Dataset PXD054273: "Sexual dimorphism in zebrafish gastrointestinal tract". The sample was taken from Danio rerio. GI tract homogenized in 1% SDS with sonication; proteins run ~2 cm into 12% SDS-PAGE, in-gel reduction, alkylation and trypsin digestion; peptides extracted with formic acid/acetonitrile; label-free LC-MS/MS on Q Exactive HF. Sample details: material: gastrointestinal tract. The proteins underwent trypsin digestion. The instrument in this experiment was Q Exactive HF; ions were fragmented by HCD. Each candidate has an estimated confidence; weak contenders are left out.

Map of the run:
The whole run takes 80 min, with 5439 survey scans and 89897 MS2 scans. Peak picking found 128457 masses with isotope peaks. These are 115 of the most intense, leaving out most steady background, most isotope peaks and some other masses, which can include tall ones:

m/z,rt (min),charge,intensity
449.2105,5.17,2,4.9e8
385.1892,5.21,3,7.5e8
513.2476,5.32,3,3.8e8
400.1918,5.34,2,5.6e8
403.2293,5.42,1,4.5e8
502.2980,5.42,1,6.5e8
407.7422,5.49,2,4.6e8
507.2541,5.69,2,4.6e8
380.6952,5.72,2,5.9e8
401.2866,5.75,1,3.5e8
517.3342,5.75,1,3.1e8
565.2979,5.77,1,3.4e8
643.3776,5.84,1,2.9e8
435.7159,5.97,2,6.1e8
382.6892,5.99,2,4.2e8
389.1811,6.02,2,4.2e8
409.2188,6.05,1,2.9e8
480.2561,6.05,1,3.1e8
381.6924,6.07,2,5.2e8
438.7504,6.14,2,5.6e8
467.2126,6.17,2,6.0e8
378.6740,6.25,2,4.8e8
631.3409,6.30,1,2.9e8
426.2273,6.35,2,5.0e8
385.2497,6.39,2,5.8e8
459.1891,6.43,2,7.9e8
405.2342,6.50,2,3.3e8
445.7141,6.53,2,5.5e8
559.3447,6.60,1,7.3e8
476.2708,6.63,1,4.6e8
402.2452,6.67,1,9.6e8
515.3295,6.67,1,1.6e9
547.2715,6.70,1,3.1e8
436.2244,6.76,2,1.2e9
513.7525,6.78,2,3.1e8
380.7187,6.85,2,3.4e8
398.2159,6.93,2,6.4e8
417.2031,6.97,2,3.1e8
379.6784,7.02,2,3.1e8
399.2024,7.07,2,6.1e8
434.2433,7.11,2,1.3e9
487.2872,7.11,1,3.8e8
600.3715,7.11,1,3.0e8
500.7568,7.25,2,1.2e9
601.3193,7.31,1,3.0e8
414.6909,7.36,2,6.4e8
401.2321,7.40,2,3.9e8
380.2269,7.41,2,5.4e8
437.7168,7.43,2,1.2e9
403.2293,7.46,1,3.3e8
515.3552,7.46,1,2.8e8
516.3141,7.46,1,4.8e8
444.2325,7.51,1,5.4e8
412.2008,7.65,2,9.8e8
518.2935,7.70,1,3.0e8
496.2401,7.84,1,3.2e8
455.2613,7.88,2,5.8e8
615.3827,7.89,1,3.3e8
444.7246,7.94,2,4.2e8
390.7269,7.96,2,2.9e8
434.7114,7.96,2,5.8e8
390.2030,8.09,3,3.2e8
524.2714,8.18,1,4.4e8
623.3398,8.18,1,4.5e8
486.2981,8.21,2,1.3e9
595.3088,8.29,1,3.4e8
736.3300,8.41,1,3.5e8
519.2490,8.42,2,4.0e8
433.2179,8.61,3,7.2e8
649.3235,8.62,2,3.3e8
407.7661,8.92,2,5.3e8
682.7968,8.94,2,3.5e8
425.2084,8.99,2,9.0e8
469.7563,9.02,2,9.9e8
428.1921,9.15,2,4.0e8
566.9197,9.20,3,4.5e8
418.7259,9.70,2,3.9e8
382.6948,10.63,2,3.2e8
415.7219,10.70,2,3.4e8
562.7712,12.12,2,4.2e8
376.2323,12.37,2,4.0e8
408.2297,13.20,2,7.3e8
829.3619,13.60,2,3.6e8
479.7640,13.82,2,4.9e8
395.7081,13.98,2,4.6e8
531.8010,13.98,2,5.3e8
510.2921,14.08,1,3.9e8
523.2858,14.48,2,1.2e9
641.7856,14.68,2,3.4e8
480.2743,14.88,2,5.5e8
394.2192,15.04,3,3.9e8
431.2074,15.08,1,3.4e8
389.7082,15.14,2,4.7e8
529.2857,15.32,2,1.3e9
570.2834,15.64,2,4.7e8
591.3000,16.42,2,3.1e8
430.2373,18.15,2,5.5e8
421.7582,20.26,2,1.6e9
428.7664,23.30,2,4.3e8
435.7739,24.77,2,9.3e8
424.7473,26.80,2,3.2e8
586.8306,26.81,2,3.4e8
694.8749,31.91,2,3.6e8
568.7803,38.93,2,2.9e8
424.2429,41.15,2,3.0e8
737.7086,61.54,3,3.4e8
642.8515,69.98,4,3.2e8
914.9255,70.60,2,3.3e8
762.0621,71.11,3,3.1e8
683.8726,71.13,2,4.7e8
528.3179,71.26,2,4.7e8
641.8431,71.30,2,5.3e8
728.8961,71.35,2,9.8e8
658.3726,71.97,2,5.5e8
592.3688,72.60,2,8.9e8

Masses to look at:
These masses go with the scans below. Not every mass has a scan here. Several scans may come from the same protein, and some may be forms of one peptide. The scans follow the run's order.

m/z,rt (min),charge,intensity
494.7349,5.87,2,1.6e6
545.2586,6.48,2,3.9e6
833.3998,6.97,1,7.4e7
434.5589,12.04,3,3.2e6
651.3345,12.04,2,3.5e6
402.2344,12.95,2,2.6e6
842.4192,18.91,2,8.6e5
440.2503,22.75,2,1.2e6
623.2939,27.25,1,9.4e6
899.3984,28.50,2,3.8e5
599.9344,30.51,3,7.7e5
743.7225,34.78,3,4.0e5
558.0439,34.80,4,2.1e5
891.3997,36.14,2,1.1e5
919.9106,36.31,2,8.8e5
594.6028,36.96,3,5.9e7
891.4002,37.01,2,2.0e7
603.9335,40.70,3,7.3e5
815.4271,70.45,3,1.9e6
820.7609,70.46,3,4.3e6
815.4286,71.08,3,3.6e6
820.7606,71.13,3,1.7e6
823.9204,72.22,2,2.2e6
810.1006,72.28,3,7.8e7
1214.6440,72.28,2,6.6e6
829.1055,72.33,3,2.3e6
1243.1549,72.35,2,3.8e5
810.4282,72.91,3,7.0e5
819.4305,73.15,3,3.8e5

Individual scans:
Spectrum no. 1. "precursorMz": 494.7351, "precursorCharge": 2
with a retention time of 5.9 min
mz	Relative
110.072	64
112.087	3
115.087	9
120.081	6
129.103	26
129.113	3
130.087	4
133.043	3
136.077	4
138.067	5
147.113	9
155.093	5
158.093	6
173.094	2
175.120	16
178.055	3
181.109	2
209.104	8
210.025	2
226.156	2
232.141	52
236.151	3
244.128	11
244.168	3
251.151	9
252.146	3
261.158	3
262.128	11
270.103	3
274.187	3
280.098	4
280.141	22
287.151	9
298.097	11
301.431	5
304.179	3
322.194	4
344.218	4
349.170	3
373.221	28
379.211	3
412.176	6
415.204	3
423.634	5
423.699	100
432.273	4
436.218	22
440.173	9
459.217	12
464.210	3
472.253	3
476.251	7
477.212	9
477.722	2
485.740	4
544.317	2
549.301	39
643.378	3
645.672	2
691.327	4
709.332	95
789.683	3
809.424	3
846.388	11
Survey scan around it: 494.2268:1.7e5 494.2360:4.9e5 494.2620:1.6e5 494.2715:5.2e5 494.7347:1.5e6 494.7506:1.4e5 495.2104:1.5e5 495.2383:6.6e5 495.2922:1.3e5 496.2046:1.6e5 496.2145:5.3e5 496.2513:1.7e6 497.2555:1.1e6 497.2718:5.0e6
Peak identities: Imm-H (110.072) | Imm-R-NH3 (112.087) | a2+ (115.087) | Imm-R (129.113) | Imm-C(cam) (133.043) | y1-NH3+ (158.093) | y1+ (175.120) | internal AH-CO (181.109) | internal AH (209.104) | a3+ (252.146) | b3-H2O+ (262.128) | internal HC[Carbamidomethyl]-CO (270.103) | b3+ (280.141) | internal HC[Carbamidomethyl] (298.097) | a4+ (412.176) | y7++ (423.699) | y4+ (436.218) | b4+ (440.173) | y8++ (459.217) | y5+ (549.301) | y6-H2O+ (691.327) | y6+ (709.332) | y7+ (846.388)
Candidate sequences:
1. AAHC[Carbamidomethyl]ISSSR (99%)

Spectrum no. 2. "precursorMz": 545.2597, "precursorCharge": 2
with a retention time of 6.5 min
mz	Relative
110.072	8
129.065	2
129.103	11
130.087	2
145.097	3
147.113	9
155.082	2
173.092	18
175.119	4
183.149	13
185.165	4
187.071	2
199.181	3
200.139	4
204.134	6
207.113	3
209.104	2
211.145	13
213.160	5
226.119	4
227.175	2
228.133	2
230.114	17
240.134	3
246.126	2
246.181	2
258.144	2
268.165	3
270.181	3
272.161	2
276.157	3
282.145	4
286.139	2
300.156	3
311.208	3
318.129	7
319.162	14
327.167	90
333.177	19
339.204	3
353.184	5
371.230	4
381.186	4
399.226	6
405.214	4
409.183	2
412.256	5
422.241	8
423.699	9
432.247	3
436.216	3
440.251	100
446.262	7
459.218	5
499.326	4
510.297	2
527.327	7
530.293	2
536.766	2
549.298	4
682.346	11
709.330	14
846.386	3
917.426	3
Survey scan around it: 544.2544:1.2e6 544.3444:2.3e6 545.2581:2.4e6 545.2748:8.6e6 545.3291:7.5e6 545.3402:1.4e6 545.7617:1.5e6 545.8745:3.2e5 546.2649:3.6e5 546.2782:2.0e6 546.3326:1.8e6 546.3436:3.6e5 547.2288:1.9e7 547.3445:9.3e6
Against scan 1, the neutral mass is about 101.05 Da heavier. Recurring here: scan 1's y1+, y4+, y5+, y6+, y7+, y7++ and y8++. Shifted by that mass: that scan's b3+ to 381.186 (b4+ here).
Peak identities: Imm-H (110.072) | a2+ (145.097) | b2-H2O+ (155.082) | b2+ (173.092) | y1+ (175.119) | b3-H2O+ (226.119) | b4+ (381.186) | y7++ (423.699) | y4+ (436.216) | y8++ (459.218) | y5+ (549.298) | y6+ (709.330) | y7+ (846.386) | y8+ (917.426)
Candidate sequences:
1. TAAHC[Carbamidomethyl]ISSSR (99%)

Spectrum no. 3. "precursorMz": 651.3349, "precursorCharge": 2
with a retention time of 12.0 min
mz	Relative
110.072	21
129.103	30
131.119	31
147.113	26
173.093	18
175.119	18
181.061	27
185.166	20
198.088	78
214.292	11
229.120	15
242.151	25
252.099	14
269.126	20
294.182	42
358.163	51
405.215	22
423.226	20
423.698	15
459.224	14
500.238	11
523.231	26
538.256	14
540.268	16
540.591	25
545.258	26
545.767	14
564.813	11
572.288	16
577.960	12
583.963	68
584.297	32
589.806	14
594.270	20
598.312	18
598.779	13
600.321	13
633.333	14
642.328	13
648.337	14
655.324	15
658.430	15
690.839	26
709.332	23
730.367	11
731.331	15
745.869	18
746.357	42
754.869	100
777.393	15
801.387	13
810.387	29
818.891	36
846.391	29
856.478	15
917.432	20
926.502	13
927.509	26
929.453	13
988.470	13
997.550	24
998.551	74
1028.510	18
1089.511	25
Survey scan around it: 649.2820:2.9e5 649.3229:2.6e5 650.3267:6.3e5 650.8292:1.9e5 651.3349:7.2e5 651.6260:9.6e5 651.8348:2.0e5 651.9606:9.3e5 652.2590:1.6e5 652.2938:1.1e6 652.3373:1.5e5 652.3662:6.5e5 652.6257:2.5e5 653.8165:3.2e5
Against scan 2, this peptide measures about 212.15 Da heavier. The peaks in common include that scan's y1+, y6+, y7+, y7++, y8+ and y8++.
Peak identities: Imm-H (110.072) | y1+ (175.119) | a2+ (185.166) | y7++ (423.698) | y8++ (459.224) | y10++ (545.258) | parent-H2O++ (642.328) | y6+ (709.332) | y7+ (846.391) | y8+ (917.432) | y9+ (988.470) | y10+ (1089.511)
Candidate sequences:
1. VLTAAHC[Carbamidomethyl]ISSSR (85%)

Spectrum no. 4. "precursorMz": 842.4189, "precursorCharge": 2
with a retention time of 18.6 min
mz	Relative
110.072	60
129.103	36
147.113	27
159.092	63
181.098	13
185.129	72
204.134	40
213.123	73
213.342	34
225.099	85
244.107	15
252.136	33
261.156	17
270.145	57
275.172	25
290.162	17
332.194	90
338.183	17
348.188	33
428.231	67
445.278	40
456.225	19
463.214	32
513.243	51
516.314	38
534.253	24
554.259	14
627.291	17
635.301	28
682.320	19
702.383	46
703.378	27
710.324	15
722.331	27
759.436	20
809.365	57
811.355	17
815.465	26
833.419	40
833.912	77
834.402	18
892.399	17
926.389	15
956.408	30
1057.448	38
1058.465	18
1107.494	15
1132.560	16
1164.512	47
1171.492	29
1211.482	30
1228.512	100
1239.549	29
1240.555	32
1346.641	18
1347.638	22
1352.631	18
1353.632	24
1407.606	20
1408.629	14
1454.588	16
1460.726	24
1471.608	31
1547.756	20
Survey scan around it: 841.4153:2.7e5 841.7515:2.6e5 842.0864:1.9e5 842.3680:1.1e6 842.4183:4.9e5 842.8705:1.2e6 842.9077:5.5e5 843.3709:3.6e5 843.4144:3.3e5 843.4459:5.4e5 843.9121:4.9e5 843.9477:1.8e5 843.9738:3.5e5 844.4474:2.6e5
Peak identities: Imm-H (110.072) | y1-H2O+ (129.103) | y1+ (147.113) | y2+ (204.134) | b2+ (225.099) | y3+ (275.172) | y4+ (332.194) | b3+ (338.183) | y5+ (445.278) | y6+ (516.314) | b6+ (682.320) | y9+ (759.436) | b7+ (811.355) | parent-H2O++ (833.419) | parent-NH3++ (833.912) | b12+ (1239.549) | b12+ isotope (1240.555) | y14+ (1346.641) | y14+ isotope (1347.638) | b13+ (1352.631) | b13+ isotope (1353.632)
Candidate sequences:
1. HSLSQEENGSVAIGAGK (99%)

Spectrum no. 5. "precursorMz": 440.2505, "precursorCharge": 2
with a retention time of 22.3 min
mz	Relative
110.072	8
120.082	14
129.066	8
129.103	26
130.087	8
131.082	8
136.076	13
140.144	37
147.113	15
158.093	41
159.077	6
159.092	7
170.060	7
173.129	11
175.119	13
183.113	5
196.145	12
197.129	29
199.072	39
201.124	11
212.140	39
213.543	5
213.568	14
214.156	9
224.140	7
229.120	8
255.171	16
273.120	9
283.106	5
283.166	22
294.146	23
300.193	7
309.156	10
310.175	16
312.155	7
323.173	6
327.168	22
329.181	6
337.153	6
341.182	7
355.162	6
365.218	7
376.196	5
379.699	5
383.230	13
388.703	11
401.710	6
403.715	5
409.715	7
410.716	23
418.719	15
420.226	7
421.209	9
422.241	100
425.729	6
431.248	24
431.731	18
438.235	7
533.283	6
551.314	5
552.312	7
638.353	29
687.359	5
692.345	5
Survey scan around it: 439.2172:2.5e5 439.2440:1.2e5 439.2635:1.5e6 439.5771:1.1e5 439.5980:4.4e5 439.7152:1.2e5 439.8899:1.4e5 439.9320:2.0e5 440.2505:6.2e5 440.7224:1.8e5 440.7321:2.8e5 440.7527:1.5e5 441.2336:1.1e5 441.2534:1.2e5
Peak identities: y1-H2O+ (129.103) | y1-NH3+ (130.087) | Imm-Y (136.076) | y1+ (147.113) | a2+ (214.156) | b2-H2O+ (224.140) | y2+ (310.175) | b3-NH3+ (312.155) | b3+ (329.181) | y3-H2O+ (420.226) | y3-NH3+ (421.209) | parent-H2O++ (431.248) | parent-NH3++ (431.731) | y3+ (438.235) | y4+ (551.314) | b5-H2O+ (552.312) | y5+ (638.353)
Candidate sequences:
1. QISLQYK (99%)

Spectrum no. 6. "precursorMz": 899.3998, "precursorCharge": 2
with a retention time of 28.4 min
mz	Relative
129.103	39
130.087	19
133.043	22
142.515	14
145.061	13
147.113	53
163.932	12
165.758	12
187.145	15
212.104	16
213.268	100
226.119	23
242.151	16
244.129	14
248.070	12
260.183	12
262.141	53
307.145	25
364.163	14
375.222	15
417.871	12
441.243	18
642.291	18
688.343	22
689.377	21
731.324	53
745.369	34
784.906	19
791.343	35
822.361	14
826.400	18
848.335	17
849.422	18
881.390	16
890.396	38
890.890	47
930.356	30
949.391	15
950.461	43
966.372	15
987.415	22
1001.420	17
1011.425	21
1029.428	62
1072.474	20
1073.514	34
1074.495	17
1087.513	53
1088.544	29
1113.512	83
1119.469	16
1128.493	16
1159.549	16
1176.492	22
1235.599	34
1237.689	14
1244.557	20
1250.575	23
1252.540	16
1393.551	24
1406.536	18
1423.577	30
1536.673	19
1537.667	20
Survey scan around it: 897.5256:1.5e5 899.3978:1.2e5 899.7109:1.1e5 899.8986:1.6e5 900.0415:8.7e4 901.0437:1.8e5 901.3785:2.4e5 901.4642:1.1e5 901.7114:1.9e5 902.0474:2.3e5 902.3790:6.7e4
Peak identities: y1-H2O+ (129.103) | y1-NH3+ (130.087) | Imm-C(cam) (133.043) | b2+ (145.061) | y1+ (147.113) | y2-H2O+ (244.129) | y2+ (262.141) | y3+ (375.222) | y7+ (689.377) | b7+ (848.335) | y8+ (849.422) | parent-H2O++ (890.396) | parent-NH3++ (890.890) | b8+ (949.391) | y9+ (950.461) | y10+ (1087.513) | y11+ (1250.575) | b13-NH3+ (1406.536) | b13+ (1423.577) | b14+ (1536.673) | b14+ isotope (1537.667)
Candidate sequences:
1. SGSNW[Oxidation]YHTC[Carbamidomethyl]GGSLIDK (70%)

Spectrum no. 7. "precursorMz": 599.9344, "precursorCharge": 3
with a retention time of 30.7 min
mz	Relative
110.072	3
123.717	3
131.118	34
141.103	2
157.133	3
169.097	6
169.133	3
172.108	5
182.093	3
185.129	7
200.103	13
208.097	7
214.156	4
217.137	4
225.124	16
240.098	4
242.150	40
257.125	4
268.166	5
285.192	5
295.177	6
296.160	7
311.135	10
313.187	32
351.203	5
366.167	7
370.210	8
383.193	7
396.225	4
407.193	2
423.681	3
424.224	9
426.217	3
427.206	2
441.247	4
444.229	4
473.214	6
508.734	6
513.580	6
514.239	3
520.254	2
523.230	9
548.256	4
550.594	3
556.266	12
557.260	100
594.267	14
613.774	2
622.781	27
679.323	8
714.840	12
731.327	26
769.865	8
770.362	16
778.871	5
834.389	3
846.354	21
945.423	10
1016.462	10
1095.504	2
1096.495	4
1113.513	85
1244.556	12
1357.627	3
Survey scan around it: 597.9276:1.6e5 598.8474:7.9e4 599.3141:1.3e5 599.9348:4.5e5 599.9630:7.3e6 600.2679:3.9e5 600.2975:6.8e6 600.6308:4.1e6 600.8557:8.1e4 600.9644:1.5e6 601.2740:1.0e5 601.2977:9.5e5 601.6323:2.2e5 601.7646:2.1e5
Peak identities: nothing assigned
Candidate sequences: none found

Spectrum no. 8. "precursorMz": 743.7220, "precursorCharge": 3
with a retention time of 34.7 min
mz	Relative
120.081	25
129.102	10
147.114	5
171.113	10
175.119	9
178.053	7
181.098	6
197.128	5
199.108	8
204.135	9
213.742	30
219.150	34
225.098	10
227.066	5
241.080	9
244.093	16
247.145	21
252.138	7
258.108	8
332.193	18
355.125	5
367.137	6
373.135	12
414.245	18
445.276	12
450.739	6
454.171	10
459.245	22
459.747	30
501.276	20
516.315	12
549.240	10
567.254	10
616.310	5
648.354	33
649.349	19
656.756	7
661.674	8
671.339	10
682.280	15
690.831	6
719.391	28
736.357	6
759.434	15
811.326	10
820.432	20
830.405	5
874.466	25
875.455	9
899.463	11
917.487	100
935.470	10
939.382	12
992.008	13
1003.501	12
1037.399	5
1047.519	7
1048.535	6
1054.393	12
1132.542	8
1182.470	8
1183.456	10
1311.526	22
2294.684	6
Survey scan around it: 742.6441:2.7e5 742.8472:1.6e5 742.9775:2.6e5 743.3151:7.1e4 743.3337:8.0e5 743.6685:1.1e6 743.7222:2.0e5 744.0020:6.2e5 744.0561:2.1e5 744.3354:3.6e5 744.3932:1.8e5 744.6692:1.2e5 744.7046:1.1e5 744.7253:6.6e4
Against scan 4, this peptide measures about 545.32 Da heavier. The peaks in common include scan 4's y1+, y2+, y4+, y5+, y6+ and y9+.
Peak identities: Imm-F (120.081) | y1-H2O+ (129.102) | y1+ (147.114) | y2+ (204.135) | a2+ (219.150) | b2+ (247.145) | y4+ (332.193) | y5+ (445.276) | y6+ (516.315) | y20+++ (661.674) | y9+ (759.434) | y10+ (874.466) | y19++ (935.470) | y20++ (992.008) | y11+ (1003.501) | y12+ (1132.542)
Candidate sequences:
1. VFLGKHSLSQEEN[Deamidated]GSVAIGAGK (99%)

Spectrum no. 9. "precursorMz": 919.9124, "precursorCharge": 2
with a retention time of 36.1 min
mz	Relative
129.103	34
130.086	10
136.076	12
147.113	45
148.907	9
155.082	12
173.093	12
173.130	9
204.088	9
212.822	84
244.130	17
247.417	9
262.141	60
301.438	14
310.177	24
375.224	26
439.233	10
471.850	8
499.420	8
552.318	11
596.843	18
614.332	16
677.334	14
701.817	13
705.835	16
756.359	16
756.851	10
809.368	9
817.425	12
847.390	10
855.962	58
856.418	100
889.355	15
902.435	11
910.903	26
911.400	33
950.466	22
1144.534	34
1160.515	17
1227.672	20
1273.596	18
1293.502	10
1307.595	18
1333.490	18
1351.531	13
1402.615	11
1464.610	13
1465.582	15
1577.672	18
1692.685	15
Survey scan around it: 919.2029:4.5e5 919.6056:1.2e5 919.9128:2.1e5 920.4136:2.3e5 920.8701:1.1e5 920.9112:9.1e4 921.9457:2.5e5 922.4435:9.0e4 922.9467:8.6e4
Peak identities: y1-H2O+ (129.103) | y1-NH3+ (130.086) | Imm-Y (136.076) | y1+ (147.113) | y2-H2O+ (244.130) | y2+ (262.141) | y3+ (375.224) | b7+ (889.355) | parent-H2O++ (910.903) | parent-NH3++ (911.400) | y9+ (950.466) | y10+ (1144.534) | y11+ (1307.595) | b12-H2O+ (1333.490) | b12+ (1351.531) | b13+ (1464.610) | b14+ (1577.672) | b15+ (1692.685)
Candidate sequences:
1. SGSNWYH[Carbamidomethyl]TC[Carbamidomethyl]GGSLIDK (40%)

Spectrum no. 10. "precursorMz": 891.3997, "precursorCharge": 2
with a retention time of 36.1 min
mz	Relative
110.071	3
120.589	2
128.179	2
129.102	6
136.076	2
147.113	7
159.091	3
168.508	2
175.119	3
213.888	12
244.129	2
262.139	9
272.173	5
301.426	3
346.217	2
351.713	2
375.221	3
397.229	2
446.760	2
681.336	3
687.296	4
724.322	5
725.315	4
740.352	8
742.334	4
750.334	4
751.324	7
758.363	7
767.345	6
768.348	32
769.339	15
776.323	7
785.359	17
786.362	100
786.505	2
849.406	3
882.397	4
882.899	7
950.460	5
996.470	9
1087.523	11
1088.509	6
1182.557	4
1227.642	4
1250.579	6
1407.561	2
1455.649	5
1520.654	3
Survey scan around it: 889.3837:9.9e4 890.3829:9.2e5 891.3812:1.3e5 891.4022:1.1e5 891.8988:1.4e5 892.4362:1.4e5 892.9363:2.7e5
Peak identities: Imm-H (110.071) | y1-H2O+ (129.102) | Imm-Y (136.076) | y1+ (147.113) | Imm-W (159.091) | y2-H2O+ (244.129) | y2+ (262.139) | y3+ (375.221) | y13-NH3++ (767.345) | y8+ (849.406) | parent-H2O++ (882.397) | parent-H2O++ isotope (882.899) | y9+ (950.460) | y10+ (1087.523) | y11+ (1250.579) | b13+ (1407.561) | b14+ (1520.654)
Candidate sequences:
1. SGSNWYHTC[Carbamidomethyl]GGSLIDK (90%)

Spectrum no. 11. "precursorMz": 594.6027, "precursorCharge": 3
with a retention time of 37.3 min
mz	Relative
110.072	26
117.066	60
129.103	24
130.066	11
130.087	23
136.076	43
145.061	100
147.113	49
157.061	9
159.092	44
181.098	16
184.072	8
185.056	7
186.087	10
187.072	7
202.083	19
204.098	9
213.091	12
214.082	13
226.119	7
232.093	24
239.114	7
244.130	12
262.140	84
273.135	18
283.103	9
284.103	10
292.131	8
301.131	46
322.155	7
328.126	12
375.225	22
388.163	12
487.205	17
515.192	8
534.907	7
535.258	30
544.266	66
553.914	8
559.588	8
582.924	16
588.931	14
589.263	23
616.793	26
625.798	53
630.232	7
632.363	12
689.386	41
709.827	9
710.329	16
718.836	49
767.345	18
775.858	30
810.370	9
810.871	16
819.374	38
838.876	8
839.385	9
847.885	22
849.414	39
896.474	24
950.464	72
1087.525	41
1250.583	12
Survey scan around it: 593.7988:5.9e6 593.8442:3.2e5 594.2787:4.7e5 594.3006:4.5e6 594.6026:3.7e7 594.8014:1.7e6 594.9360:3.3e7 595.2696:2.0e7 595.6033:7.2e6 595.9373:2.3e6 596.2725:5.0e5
Same neutral mass as scan 10, in a different charge state. Recurring here: that scan's y1+, y2+, y3+, y8+, y9+, y10+ and y11+.
Peak identities: Imm-H (110.072) | a2+ (117.066) | y1-H2O+ (129.103) | y1-NH3+ (130.087) | Imm-Y (136.076) | b2+ (145.061) | y1+ (147.113) | Imm-W (159.092) | internal SN-H2O (184.072) | internal SN (202.083) | a3+ (204.098) | b3-H2O+ (214.082) | b3+ (232.093) | internal HT (239.114) | y2-H2O+ (244.130) | y2+ (262.140) | internal NW-CO (273.135) | internal NW (301.131) | b4-H2O+ (328.126) | y3+ (375.225) | internal SNW (388.163) | b5-NH3+ (515.192) | y10-H2O++ (535.258) | y10++ (544.266) | parent-NH3+++ (588.931) | parent-NH3+++ isotope (589.263) | y11-H2O++ (616.793) | y11++ (625.798) | y6+ (632.363) | y7+ (689.386) | y12-H2O++ (709.827) | y12-NH3++ (710.329) | y12++ (718.836) | y13-NH3++ (767.345) | y13++ (775.858) | y14-H2O++ (810.370) | y14-H2O++ isotope (810.871) | y14++ (819.374) | y15-H2O++ (838.876) | y15++ (847.885) | y8+ (849.414) | y9+ (950.464) | y10+ (1087.525) | y11+ (1250.583)
Candidate sequences:
1. SGSNWYHTC[Carbamidomethyl]GGSLIDK (99%)

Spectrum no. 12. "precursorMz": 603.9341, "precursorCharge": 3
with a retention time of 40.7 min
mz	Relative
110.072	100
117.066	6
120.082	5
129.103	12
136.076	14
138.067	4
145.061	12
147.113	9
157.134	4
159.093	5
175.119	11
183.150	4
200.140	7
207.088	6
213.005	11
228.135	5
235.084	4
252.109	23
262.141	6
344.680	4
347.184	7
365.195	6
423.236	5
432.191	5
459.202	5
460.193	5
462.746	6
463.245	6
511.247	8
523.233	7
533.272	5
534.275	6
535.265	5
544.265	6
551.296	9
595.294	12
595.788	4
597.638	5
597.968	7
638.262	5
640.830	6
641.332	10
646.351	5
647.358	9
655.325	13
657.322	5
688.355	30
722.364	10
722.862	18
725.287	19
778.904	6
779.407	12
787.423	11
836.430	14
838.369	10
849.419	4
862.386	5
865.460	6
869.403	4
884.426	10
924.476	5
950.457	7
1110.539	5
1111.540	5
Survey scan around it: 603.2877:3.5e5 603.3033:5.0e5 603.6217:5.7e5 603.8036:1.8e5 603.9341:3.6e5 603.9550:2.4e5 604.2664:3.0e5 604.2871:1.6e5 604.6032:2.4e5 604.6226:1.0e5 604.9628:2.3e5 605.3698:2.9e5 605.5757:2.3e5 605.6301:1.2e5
Peak identities: Imm-H (110.072) | a2+ (117.066) | y1-H2O+ (129.103) | Imm-Y (136.076) | b2+ (145.061) | y1+ (147.113) | Imm-W (159.093) | y2+ (262.141) | y10-H2O++ (535.265) | y10++ (544.265) | y8+ (849.419) | y9+ (950.457)
Candidate sequences:
1. SGS[Formyl]NWYHTC[Carbamidomethyl]GGSLIDK (30%)
2. [Formyl]-SGSNWYHTC[Carbamidomethyl]GGSLIDK (5%)
These differ only in where the modification sits.

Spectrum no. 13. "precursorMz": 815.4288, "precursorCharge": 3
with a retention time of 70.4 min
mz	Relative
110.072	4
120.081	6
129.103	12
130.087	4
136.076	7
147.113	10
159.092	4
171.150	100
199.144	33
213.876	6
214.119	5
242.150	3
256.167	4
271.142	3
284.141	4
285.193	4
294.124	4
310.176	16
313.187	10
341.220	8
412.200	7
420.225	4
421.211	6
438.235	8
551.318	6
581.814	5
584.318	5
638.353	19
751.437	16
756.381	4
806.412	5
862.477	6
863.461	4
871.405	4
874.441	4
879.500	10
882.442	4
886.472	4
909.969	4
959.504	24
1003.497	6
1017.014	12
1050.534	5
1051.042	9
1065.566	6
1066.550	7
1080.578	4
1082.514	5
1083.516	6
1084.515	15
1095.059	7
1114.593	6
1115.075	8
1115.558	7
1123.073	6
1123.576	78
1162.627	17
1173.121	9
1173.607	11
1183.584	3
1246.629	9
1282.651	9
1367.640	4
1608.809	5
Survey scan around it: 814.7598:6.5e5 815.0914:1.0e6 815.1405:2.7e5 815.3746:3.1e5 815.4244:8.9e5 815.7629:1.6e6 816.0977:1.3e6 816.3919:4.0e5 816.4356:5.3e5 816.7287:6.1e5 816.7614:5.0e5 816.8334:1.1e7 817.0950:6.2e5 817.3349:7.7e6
Relative to scan 5, the neutral mass is about 1564.78 Da heavier. Recurring here: that scan's y1+, y2+, y3+, y4+ and y5+.
Peak identities: y1-H2O+ (129.103) | y1-NH3+ (130.087) | Imm-Y (136.076) | y1+ (147.113) | Imm-W (159.092) | a2+ (171.150) | b2+ (199.144) | internal VGG (214.119) | internal QI (242.150) | b3+ (256.167) | internal PW (284.141) | a4+ (285.193) | y2+ (310.176) | b4+ (313.187) | internal PWQ (412.200) | y3-H2O+ (420.225) | y3-NH3+ (421.211) | y3+ (438.235) | y4+ (551.318) | y9++ (581.814) | y5+ (638.353) | y6+ (751.437) | b9-NH3+ (862.477) | b9+ (879.500) | y14++ (909.969) | y15++ (959.504) | y16++ (1017.014) | y8+ (1065.566) | y17++ (1066.550) | b11+ (1080.578) | y18++ (1095.059) | y19++ (1123.576) | y9+ (1162.627) | y20++ (1173.121) | b12+ (1282.651)
Candidate sequences:
1. VVGGVDVRPNSW[Oxidation]PWQISLQYK (85%)

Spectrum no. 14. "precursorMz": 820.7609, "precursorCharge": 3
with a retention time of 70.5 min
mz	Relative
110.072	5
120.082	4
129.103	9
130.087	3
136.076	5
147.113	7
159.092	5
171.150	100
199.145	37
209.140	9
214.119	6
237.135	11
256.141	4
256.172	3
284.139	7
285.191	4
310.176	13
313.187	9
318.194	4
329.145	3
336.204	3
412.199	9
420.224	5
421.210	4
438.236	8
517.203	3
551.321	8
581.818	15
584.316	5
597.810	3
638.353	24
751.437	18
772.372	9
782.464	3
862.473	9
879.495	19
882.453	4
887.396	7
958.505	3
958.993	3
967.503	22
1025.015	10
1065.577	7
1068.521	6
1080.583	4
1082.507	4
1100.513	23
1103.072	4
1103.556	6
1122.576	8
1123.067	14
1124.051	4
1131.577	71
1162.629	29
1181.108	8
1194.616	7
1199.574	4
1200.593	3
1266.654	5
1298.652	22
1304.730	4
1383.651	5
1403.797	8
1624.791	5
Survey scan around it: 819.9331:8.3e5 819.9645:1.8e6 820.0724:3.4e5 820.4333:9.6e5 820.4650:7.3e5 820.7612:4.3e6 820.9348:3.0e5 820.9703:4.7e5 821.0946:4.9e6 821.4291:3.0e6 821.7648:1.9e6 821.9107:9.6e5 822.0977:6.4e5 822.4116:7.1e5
Relative to scan 13, the neutral mass is about 16.00 Da heavier. Recurring here: that scan's y2+, y3+, y4+, y5+, y6+, y8+, y9+ and y9++. Moved by the same mass, divided by the ion's charge: scan 13's b12+ to 1298.652, y15++ to 967.503, y16++ to 1025.015, y19++ to 1131.577, y20++ to 1181.108.
Peak identities: y1-H2O+ (129.103) | y1-NH3+ (130.087) | Imm-Y (136.076) | y1+ (147.113) | Imm-W (159.092) | a2+ (171.150) | b2+ (199.145) | internal VGG (214.119) | internal PW (284.139) | a4+ (285.191) | y2+ (310.176) | b4+ (313.187) | internal GGVD (329.145) | internal PWQ (412.199) | y3-H2O+ (420.224) | y3-NH3+ (421.210) | y3+ (438.236) | internal PNSW[Dioxidation] (517.203) | y4+ (551.321) | y9++ (581.818) | y5+ (638.353) | y6+ (751.437) | b9-NH3+ (862.473) | y15-H2O++ (958.505) | y15-NH3++ (958.993) | y15++ (967.503) | y16++ (1025.015) | y8+ (1065.577) | b11+ (1080.583) | y19-H2O++ (1122.576) | y19-NH3++ (1123.067) | y19++ (1131.577) | y9+ (1162.629) | y20++ (1181.108) | b12+ (1298.652)
Candidate sequences:
1. VVGGVDVRPNSW[Dioxidation]PWQISLQYK (90%)

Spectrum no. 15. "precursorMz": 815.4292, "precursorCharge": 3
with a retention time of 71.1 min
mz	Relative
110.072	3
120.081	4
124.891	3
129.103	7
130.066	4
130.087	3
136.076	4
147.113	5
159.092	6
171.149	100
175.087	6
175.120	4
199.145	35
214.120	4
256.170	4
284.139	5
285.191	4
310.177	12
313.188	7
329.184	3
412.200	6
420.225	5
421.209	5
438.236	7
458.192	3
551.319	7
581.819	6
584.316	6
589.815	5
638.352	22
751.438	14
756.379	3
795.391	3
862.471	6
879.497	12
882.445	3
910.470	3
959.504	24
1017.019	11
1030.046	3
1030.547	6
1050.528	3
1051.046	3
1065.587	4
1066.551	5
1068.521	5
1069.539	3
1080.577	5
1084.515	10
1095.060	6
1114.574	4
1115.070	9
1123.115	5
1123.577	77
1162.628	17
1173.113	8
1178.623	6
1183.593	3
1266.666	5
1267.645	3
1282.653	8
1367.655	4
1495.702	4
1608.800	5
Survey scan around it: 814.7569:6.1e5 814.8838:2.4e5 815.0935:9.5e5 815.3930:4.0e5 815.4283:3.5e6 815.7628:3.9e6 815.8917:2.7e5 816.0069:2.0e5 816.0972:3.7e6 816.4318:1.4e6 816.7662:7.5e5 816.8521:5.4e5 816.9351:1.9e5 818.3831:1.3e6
Same precursor as scan 13. Recurring here: that scan's y9+, y9++, y15++, y16++, y17++, y18++, y19++ and y20++.
Peak identities: y1-H2O+ (129.103) | y1-NH3+ (130.087) | Imm-Y (136.076) | y1+ (147.113) | Imm-W (159.092) | a2+ (171.149) | b2+ (199.145) | internal VGG (214.120) | b3+ (256.170) | internal PW (284.139) | a4+ (285.191) | y2+ (310.177) | b4+ (313.188) | internal QIS (329.184) | internal PWQ (412.200) | y3-H2O+ (420.225) | y3-NH3+ (421.209) | y3+ (438.236) | y4+ (551.319) | y9++ (581.819) | y5+ (638.352) | y6+ (751.438) | b9-NH3+ (862.471) | b9+ (879.497) | y15++ (959.504) | y16++ (1017.019) | y8+ (1065.587) | y17++ (1066.551) | b11+ (1080.577) | y18++ (1095.060) | y19-H2O++ (1114.574) | y19-NH3++ (1115.070) | y19++ (1123.577) | y9+ (1162.628) | y20++ (1173.113) | b12+ (1282.653)
Candidate sequences:
1. VVGGVDVRPNSW[Oxidation]PWQISLQYK (65%)
2. VVGGVDVRPNSWP[Oxidation]WQISLQYK (5%)
These differ only in where the modification sits.

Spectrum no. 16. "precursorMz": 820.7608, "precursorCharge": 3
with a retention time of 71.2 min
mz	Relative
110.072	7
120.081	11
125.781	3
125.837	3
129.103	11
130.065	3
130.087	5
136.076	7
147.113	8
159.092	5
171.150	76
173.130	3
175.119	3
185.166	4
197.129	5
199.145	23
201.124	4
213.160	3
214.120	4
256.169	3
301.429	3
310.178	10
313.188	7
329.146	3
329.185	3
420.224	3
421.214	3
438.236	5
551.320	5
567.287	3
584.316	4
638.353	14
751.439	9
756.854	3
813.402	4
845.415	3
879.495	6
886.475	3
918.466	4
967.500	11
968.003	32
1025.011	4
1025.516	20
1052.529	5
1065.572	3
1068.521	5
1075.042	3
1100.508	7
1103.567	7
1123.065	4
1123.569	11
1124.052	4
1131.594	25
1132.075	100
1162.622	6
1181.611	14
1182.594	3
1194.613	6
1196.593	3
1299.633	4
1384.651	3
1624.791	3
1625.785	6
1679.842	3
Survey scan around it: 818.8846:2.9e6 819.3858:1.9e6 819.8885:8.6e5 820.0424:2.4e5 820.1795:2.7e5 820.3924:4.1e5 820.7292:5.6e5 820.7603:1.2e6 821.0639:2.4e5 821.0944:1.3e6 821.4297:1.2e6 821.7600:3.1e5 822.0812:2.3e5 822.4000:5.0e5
Same precursor as scan 14. The peaks in common include that scan's y3+, y4+, y5+, y6+, y8+, y9+, y15++ and y16++.
Peak identities: y1-H2O+ (129.103) | y1-NH3+ (130.087) | Imm-Y (136.076) | y1+ (147.113) | Imm-W (159.092) | a2+ (171.150) | b2+ (199.145) | internal VGG (214.120) | b3+ (256.169) | y2+ (310.178) | b4+ (313.188) | internal GGVD (329.146) | internal QIS (329.185) | y3-H2O+ (420.224) | y3-NH3+ (421.214) | y3+ (438.236) | y4+ (551.320) | y5+ (638.353) | y6+ (751.439) | b9+ (879.495) | y15++ (967.500) | y16++ (1025.011) | y8+ (1065.572) | y19-NH3++ (1123.065) | y19-NH3++ isotope (1123.569) | y9+ (1162.622)
Candidate sequences:
1. VVGGVDVRPNSW[Dioxidation]PWQISLQYK (75%)
2. VVGGVDVRPNSWPW[Dioxidation]QISLQYK (5%)
These differ only in where the modification sits.

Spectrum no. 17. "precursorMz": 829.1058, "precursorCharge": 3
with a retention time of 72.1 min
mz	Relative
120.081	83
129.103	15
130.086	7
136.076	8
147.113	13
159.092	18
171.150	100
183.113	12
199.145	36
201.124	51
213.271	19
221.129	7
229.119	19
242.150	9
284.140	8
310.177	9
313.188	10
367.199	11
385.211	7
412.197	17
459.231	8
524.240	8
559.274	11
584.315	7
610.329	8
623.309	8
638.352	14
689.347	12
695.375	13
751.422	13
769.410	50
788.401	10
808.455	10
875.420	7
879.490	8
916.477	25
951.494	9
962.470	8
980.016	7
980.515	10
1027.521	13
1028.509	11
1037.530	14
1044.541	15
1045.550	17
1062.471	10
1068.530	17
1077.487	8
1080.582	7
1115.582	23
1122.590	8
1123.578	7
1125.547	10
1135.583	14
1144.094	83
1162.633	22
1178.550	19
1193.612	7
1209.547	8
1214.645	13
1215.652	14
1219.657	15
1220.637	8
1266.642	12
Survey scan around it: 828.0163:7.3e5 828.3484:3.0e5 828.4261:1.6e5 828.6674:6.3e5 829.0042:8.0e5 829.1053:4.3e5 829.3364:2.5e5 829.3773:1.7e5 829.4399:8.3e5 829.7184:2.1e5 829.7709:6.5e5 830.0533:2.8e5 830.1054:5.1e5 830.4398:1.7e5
Peak identities: nothing assigned
Candidate sequences: not identified

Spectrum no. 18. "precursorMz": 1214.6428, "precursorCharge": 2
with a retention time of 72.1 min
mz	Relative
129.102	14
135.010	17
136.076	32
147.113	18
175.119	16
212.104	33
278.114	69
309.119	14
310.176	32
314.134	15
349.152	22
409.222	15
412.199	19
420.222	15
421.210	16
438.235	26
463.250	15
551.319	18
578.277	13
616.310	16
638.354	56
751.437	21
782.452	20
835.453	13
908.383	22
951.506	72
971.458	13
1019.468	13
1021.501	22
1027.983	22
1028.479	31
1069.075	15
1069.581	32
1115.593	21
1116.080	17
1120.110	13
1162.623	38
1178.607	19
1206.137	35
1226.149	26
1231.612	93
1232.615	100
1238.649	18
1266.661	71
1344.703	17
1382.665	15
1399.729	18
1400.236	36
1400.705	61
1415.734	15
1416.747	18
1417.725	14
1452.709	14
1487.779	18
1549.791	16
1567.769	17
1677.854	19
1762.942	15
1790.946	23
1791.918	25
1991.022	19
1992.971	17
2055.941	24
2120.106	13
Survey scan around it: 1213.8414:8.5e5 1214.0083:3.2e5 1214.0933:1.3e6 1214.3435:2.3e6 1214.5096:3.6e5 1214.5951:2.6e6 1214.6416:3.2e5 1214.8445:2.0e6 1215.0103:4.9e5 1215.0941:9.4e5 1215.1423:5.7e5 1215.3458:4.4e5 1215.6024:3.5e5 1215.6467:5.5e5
Relative to scan 13, the neutral mass is about 15.99 Da lighter. Shared peaks include scan 13's y1+, y2+, y3+, y4+, y5+, y6+ and y9+. Shifted by that mass, divided by the ion's charge: scan 13's b12+ to 1266.661, y15++ to 951.506.
Peak identities: y1-H2O+ (129.102) | Imm-Y (136.076) | y1+ (147.113) | y2+ (310.176) | internal PWQ (412.199) | y3-H2O+ (420.222) | y3-NH3+ (421.210) | y3+ (438.235) | y4+ (551.319) | y5+ (638.354) | y6+ (751.437) | b8+ (782.452) | y15++ (951.506) | y9+ (1162.623) | parent-NH3++ (1206.137) | b12+ (1266.661) | y11-H2O+ (1417.725) | b14+ (1549.791) | b15+ (1677.854) | a16+ (1762.942) | b16+ (1790.946)
Candidate sequences:
1. VVGGVDVRPNSWPWQISLQYK (98%)

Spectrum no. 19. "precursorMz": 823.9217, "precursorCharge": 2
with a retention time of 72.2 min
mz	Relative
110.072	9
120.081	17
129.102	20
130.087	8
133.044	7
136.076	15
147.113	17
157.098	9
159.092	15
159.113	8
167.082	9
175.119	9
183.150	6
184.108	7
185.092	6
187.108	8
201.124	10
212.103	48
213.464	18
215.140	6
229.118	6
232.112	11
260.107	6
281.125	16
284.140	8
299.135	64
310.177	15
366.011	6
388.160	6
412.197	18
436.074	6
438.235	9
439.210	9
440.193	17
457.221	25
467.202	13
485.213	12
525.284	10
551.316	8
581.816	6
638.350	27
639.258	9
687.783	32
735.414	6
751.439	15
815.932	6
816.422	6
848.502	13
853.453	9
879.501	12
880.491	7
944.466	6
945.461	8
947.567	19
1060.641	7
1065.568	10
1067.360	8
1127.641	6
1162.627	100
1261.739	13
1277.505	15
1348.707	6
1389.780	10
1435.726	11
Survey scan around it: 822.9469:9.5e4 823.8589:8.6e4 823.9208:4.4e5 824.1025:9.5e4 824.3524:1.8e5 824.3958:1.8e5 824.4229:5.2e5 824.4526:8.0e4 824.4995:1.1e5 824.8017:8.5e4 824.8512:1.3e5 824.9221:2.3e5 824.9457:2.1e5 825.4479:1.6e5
Against scan 5, this peptide measures about 767.34 Da heavier. The peaks in common include scan 5's y1+, y2+, y3+, y4+ and y5+.
Peak identities: y1-H2O+ (129.102) | y1-NH3+ (130.087) | Imm-Y (136.076) | y1+ (147.113) | Imm-W (159.092) | a2+ (184.108) | internal IS (201.124) | b2+ (212.103) | b3-H2O+ (281.125) | internal WP (284.140) | b3+ (299.135) | y2+ (310.177) | internal NSW (388.160) | internal PWQ (412.197) | y3+ (438.235) | a4+ (457.221) | b4-H2O+ (467.202) | b4+ (485.213) | internal PWQI (525.284) | y4+ (551.316) | y9++ (581.816) | y5+ (638.350) | y6+ (751.439) | y7+ (879.501) | y8+ (1065.568) | y9+ (1162.627) | y10+ (1348.707) | y11+ (1435.726)
Candidate sequences:
1. PNSWPWQISLQYK (99%)

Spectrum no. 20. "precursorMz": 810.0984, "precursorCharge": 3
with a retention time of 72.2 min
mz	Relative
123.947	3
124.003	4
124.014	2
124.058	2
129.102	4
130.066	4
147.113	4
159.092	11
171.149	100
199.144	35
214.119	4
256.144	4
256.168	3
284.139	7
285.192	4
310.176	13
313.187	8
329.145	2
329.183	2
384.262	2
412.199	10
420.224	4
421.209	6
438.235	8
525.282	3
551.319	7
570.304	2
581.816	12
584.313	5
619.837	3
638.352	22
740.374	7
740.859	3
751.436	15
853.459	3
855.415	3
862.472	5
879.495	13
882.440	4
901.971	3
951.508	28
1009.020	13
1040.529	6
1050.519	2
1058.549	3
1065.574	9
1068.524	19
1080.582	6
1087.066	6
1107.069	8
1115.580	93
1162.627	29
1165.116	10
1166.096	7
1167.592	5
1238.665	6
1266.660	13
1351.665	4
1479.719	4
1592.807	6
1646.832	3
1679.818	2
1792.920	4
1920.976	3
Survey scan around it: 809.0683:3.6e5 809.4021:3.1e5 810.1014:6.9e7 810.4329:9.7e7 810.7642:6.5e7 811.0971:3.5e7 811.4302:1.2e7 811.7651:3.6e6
The same neutral mass as scan 18, in a different charge state and at about the same time. Shared peaks include that scan's y1+, y2+, y3+, y4+, y5+, y6+, y9+ and y15++.
Peak identities: y1-H2O+ (129.102) | y1+ (147.113) | Imm-W (159.092) | a2+ (171.149) | b2+ (199.144) | internal VGG (214.119) | internal WP-CO (256.144) | b3+ (256.168) | internal WP (284.139) | a4+ (285.192) | y2+ (310.176) | b4+ (313.187) | internal GGVD (329.145) | internal QIS (329.183) | internal PWQ (412.199) | y3-H2O+ (420.224) | y3-NH3+ (421.209) | y3+ (438.235) | internal PWQI (525.282) | y4+ (551.319) | y9++ (581.816) | y5+ (638.352) | y6+ (751.436) | b9-NH3+ (862.472) | y14++ (901.971) | y15++ (951.508) | y16++ (1009.020) | y17++ (1058.549) | y8+ (1065.574) | b11+ (1080.582) | y18++ (1087.066) | y19-NH3++ (1107.069) | y19++ (1115.580) | y9+ (1162.627) | y20++ (1165.116) | a12+ (1238.665) | b12+ (1266.660) | y13+ (1646.832)
Candidate sequences:
1. VVGGVDVRPNSWPWQISLQYK (99%)

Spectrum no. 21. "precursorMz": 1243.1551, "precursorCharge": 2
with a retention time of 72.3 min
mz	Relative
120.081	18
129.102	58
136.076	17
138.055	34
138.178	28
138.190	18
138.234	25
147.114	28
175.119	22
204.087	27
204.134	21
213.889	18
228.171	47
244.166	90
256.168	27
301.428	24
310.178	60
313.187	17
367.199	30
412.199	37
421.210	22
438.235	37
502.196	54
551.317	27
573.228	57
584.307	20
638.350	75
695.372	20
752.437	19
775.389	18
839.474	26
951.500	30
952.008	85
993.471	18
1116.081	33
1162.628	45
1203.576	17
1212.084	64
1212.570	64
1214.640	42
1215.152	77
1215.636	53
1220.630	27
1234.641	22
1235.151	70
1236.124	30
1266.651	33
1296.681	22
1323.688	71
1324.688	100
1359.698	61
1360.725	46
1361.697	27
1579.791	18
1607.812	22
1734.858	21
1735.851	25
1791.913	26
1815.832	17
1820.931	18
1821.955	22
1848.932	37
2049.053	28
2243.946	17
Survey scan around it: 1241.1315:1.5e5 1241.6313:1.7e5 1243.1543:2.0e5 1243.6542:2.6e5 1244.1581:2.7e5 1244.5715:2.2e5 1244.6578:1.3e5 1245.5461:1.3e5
Peak identities: y1-H2O+ (129.102) | Imm-Y (136.076) | y1+ (147.114) | a3+ (228.171) | b3+ (256.168) | y2+ (310.178) | b4+ (313.187) | internal PWQ (412.199) | y3-NH3+ (421.210) | y3+ (438.235) | y4+ (551.317) | b6+ (584.307) | y5+ (638.350) | y12++ (775.389) | b8+ (839.474) | y15++ (951.500) | y9+ (1162.628) | parent-NH3++ (1234.641) | b12+ (1323.688) | b12+ isotope (1324.688) | b15+ (1734.858) | b15+ isotope (1735.851)
Candidate sequences:
1. VVGGVD[Carbamidomethyl]VRPNSWPWQISLQYK (50%)
2. [Carbamidomethyl]-VVGGVDVRPNSWPWQISLQYK (15%)
These differ only in where the modification sits.

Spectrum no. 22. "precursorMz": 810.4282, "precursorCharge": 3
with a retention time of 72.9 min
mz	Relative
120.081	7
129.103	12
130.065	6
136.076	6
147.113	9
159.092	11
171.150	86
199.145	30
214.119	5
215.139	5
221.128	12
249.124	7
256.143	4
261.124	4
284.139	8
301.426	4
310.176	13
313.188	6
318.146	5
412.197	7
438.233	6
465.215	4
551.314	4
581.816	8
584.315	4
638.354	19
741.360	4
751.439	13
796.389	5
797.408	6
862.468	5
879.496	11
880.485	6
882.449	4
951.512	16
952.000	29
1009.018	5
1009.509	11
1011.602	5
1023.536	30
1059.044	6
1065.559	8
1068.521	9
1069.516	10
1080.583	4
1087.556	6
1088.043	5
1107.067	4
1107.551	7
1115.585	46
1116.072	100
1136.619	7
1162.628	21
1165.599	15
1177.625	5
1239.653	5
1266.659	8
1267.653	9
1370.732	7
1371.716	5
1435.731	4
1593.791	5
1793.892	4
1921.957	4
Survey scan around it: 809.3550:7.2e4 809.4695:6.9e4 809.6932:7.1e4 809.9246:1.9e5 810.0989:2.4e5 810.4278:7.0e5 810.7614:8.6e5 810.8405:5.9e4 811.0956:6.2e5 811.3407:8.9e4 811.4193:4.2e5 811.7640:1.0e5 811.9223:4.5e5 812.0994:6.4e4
Compared with scan 20, the neutral mass is about 0.99 Da heavier. The peaks in common include that scan's y2+, y3+, y4+, y5+, y6+, y8+, y9+ and y9++. Shifted by that mass, divided by the ion's charge: that scan's b12+ to 1267.653, y15++ to 952.000, y16++ to 1009.509, y17++ to 1059.044, y18++ to 1087.556.
Peak identities: y1-H2O+ (129.103) | Imm-Y (136.076) | y1+ (147.113) | Imm-W (159.092) | a2+ (171.150) | b2+ (199.145) | internal VGG (214.119) | internal WP-CO (256.143) | internal WP (284.139) | y2+ (310.176) | b4+ (313.188) | internal PWQ (412.197) | y3+ (438.233) | y4+ (551.314) | y9++ (581.816) | y5+ (638.354) | y6+ (751.439) | b9-NH3+ (862.468) | b9+ (879.496) | y15++ (952.000) | y16++ (1009.509) | y17++ (1059.044) | y8+ (1065.559) | y18++ (1087.556) | y19-H2O++ (1107.067) | y19-NH3++ (1107.551) | y19++ (1116.072) | y9+ (1162.628) | y20++ (1165.599) | a12+ (1239.653) | b12+ (1267.653) | y11+ (1435.731)
Candidate sequences:
1. VVGGVDVRPN[Deamidated]SWPWQISLQYK (85%)

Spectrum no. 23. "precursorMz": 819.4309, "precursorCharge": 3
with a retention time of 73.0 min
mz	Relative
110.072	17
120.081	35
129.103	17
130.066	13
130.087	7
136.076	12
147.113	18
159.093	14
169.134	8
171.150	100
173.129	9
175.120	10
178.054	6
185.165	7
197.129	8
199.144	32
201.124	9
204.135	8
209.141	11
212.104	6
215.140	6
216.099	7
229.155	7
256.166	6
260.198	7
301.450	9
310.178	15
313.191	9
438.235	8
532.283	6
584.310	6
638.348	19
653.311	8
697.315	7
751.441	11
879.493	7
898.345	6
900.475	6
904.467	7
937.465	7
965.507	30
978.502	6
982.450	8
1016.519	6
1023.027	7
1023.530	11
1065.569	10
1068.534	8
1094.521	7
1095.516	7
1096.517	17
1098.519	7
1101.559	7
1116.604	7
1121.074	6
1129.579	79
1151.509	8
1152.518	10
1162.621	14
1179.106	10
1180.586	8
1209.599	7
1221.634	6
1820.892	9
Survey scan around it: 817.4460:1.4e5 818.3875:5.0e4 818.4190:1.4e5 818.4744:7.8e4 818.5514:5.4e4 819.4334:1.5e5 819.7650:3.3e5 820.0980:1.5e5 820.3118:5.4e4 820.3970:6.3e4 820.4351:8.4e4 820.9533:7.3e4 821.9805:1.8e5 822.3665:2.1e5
Against scan 20, the neutral mass is about 28.00 Da heavier. Shared peaks include scan 20's b4+, y1+, y2+, y3+, y5+, y6+, y8+ and y9+. Shifted by that mass, divided by the ion's charge: that scan's y15++ to 965.507, y16++ to 1023.027, y19++ to 1129.579, y20++ to 1179.106.
Peak identities: y1-H2O+ (129.103) | y1-NH3+ (130.087) | Imm-Y (136.076) | y1+ (147.113) | Imm-W (159.093) | a2+ (171.150) | internal IS-CO (173.129) | b2+ (199.144) | internal IS (201.124) | internal PN (212.104) | b3+ (256.166) | y2+ (310.178) | b4+ (313.191) | y3+ (438.235) | y5+ (638.348) | y6+ (751.441) | b9+ (879.493) | y15++ (965.507) | y16++ (1023.027) | y16++ isotope (1023.530) | y8+ (1065.569) | y19-NH3++ (1121.074) | y19++ (1129.579) | y9+ (1162.621) | y20++ (1179.106)
Candidate sequences:
1. VVGGVDVRPNS[Formyl]WPWQISLQYK (80%)

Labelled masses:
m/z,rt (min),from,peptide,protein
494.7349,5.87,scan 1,AAHC[Carbamidomethyl]ISSSR,ela2l
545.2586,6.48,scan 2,TAAHC[Carbamidomethyl]ISSSR,ela2l
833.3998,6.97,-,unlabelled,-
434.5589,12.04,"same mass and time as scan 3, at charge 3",VLTAAHC[Carbamidomethyl]ISSSR,ela2l
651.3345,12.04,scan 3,VLTAAHC[Carbamidomethyl]ISSSR,ela2l
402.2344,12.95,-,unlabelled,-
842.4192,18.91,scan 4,HSLSQEENGSVAIGAGK,ela2l
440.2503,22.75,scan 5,QISLQYK,ela2l
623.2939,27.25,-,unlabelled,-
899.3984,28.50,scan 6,SGSNW[Oxidation]YHTC[Carbamidomethyl]GGSLIDK (uncertain),"ela2l, if the peptide is right"
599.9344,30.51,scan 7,unlabelled,-
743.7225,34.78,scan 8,VFLGKHSLSQEEN[Deamidated]GSVAIGAGK,ela2l
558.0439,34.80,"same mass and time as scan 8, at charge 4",VFLGKHSLSQEEN[Deamidated]GSVAIGAGK,ela2l
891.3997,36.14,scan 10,SGSNWYHTC[Carbamidomethyl]GGSLIDK,ela2l
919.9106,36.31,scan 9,SGSNWYH[Carbamidomethyl]TC[Carbamidomethyl]GGSLIDK (only a guess),"ela2l, if the peptide is right"
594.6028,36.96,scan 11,SGSNWYHTC[Carbamidomethyl]GGSLIDK,ela2l
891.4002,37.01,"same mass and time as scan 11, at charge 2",SGSNWYHTC[Carbamidomethyl]GGSLIDK,ela2l
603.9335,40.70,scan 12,SGS[Formyl]NWYHTC[Carbamidomethyl]GGSLIDK (only a guess),"ela2l, if the peptide is right"
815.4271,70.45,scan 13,VVGGVDVRPNSW[Oxidation]PWQISLQYK,ela2l
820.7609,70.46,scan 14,VVGGVDVRPNSW[Dioxidation]PWQISLQYK,ela2l
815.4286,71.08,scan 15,VVGGVDVRPNSW[Oxidation]PWQISLQYK (uncertain),"ela2l, if the peptide is right"
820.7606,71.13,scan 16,VVGGVDVRPNSW[Dioxidation]PWQISLQYK (uncertain),"ela2l, if the peptide is right"
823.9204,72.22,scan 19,PNSWPWQISLQYK,ela2l
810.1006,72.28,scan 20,VVGGVDVRPNSWPWQISLQYK,ela2l
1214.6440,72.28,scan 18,VVGGVDVRPNSWPWQISLQYK,ela2l
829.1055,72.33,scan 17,unlabelled,-
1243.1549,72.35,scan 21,VVGGVD[Carbamidomethyl]VRPNSWPWQISLQYK (only a guess),"ela2l, if the peptide is right"
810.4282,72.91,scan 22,VVGGVDVRPN[Deamidated]SWPWQISLQYK,ela2l
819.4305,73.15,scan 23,VVGGVDVRPNS[Formyl]WPWQISLQYK (uncertain),"ela2l, if the peptide is right"

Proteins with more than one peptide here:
- Scans 1, 2, 3, 4, 5, 8, 10, 11, 13, 14, 18, 19, 20 and 22: 9 peptides of pancreatic elastase II (ela2l, Q7SZ51). These scans cover residues 29-65, 68-79 and 83-104 of its 267 residues. Scans 6, 9, 12, 15, 16, 21 and 23 may belong here too.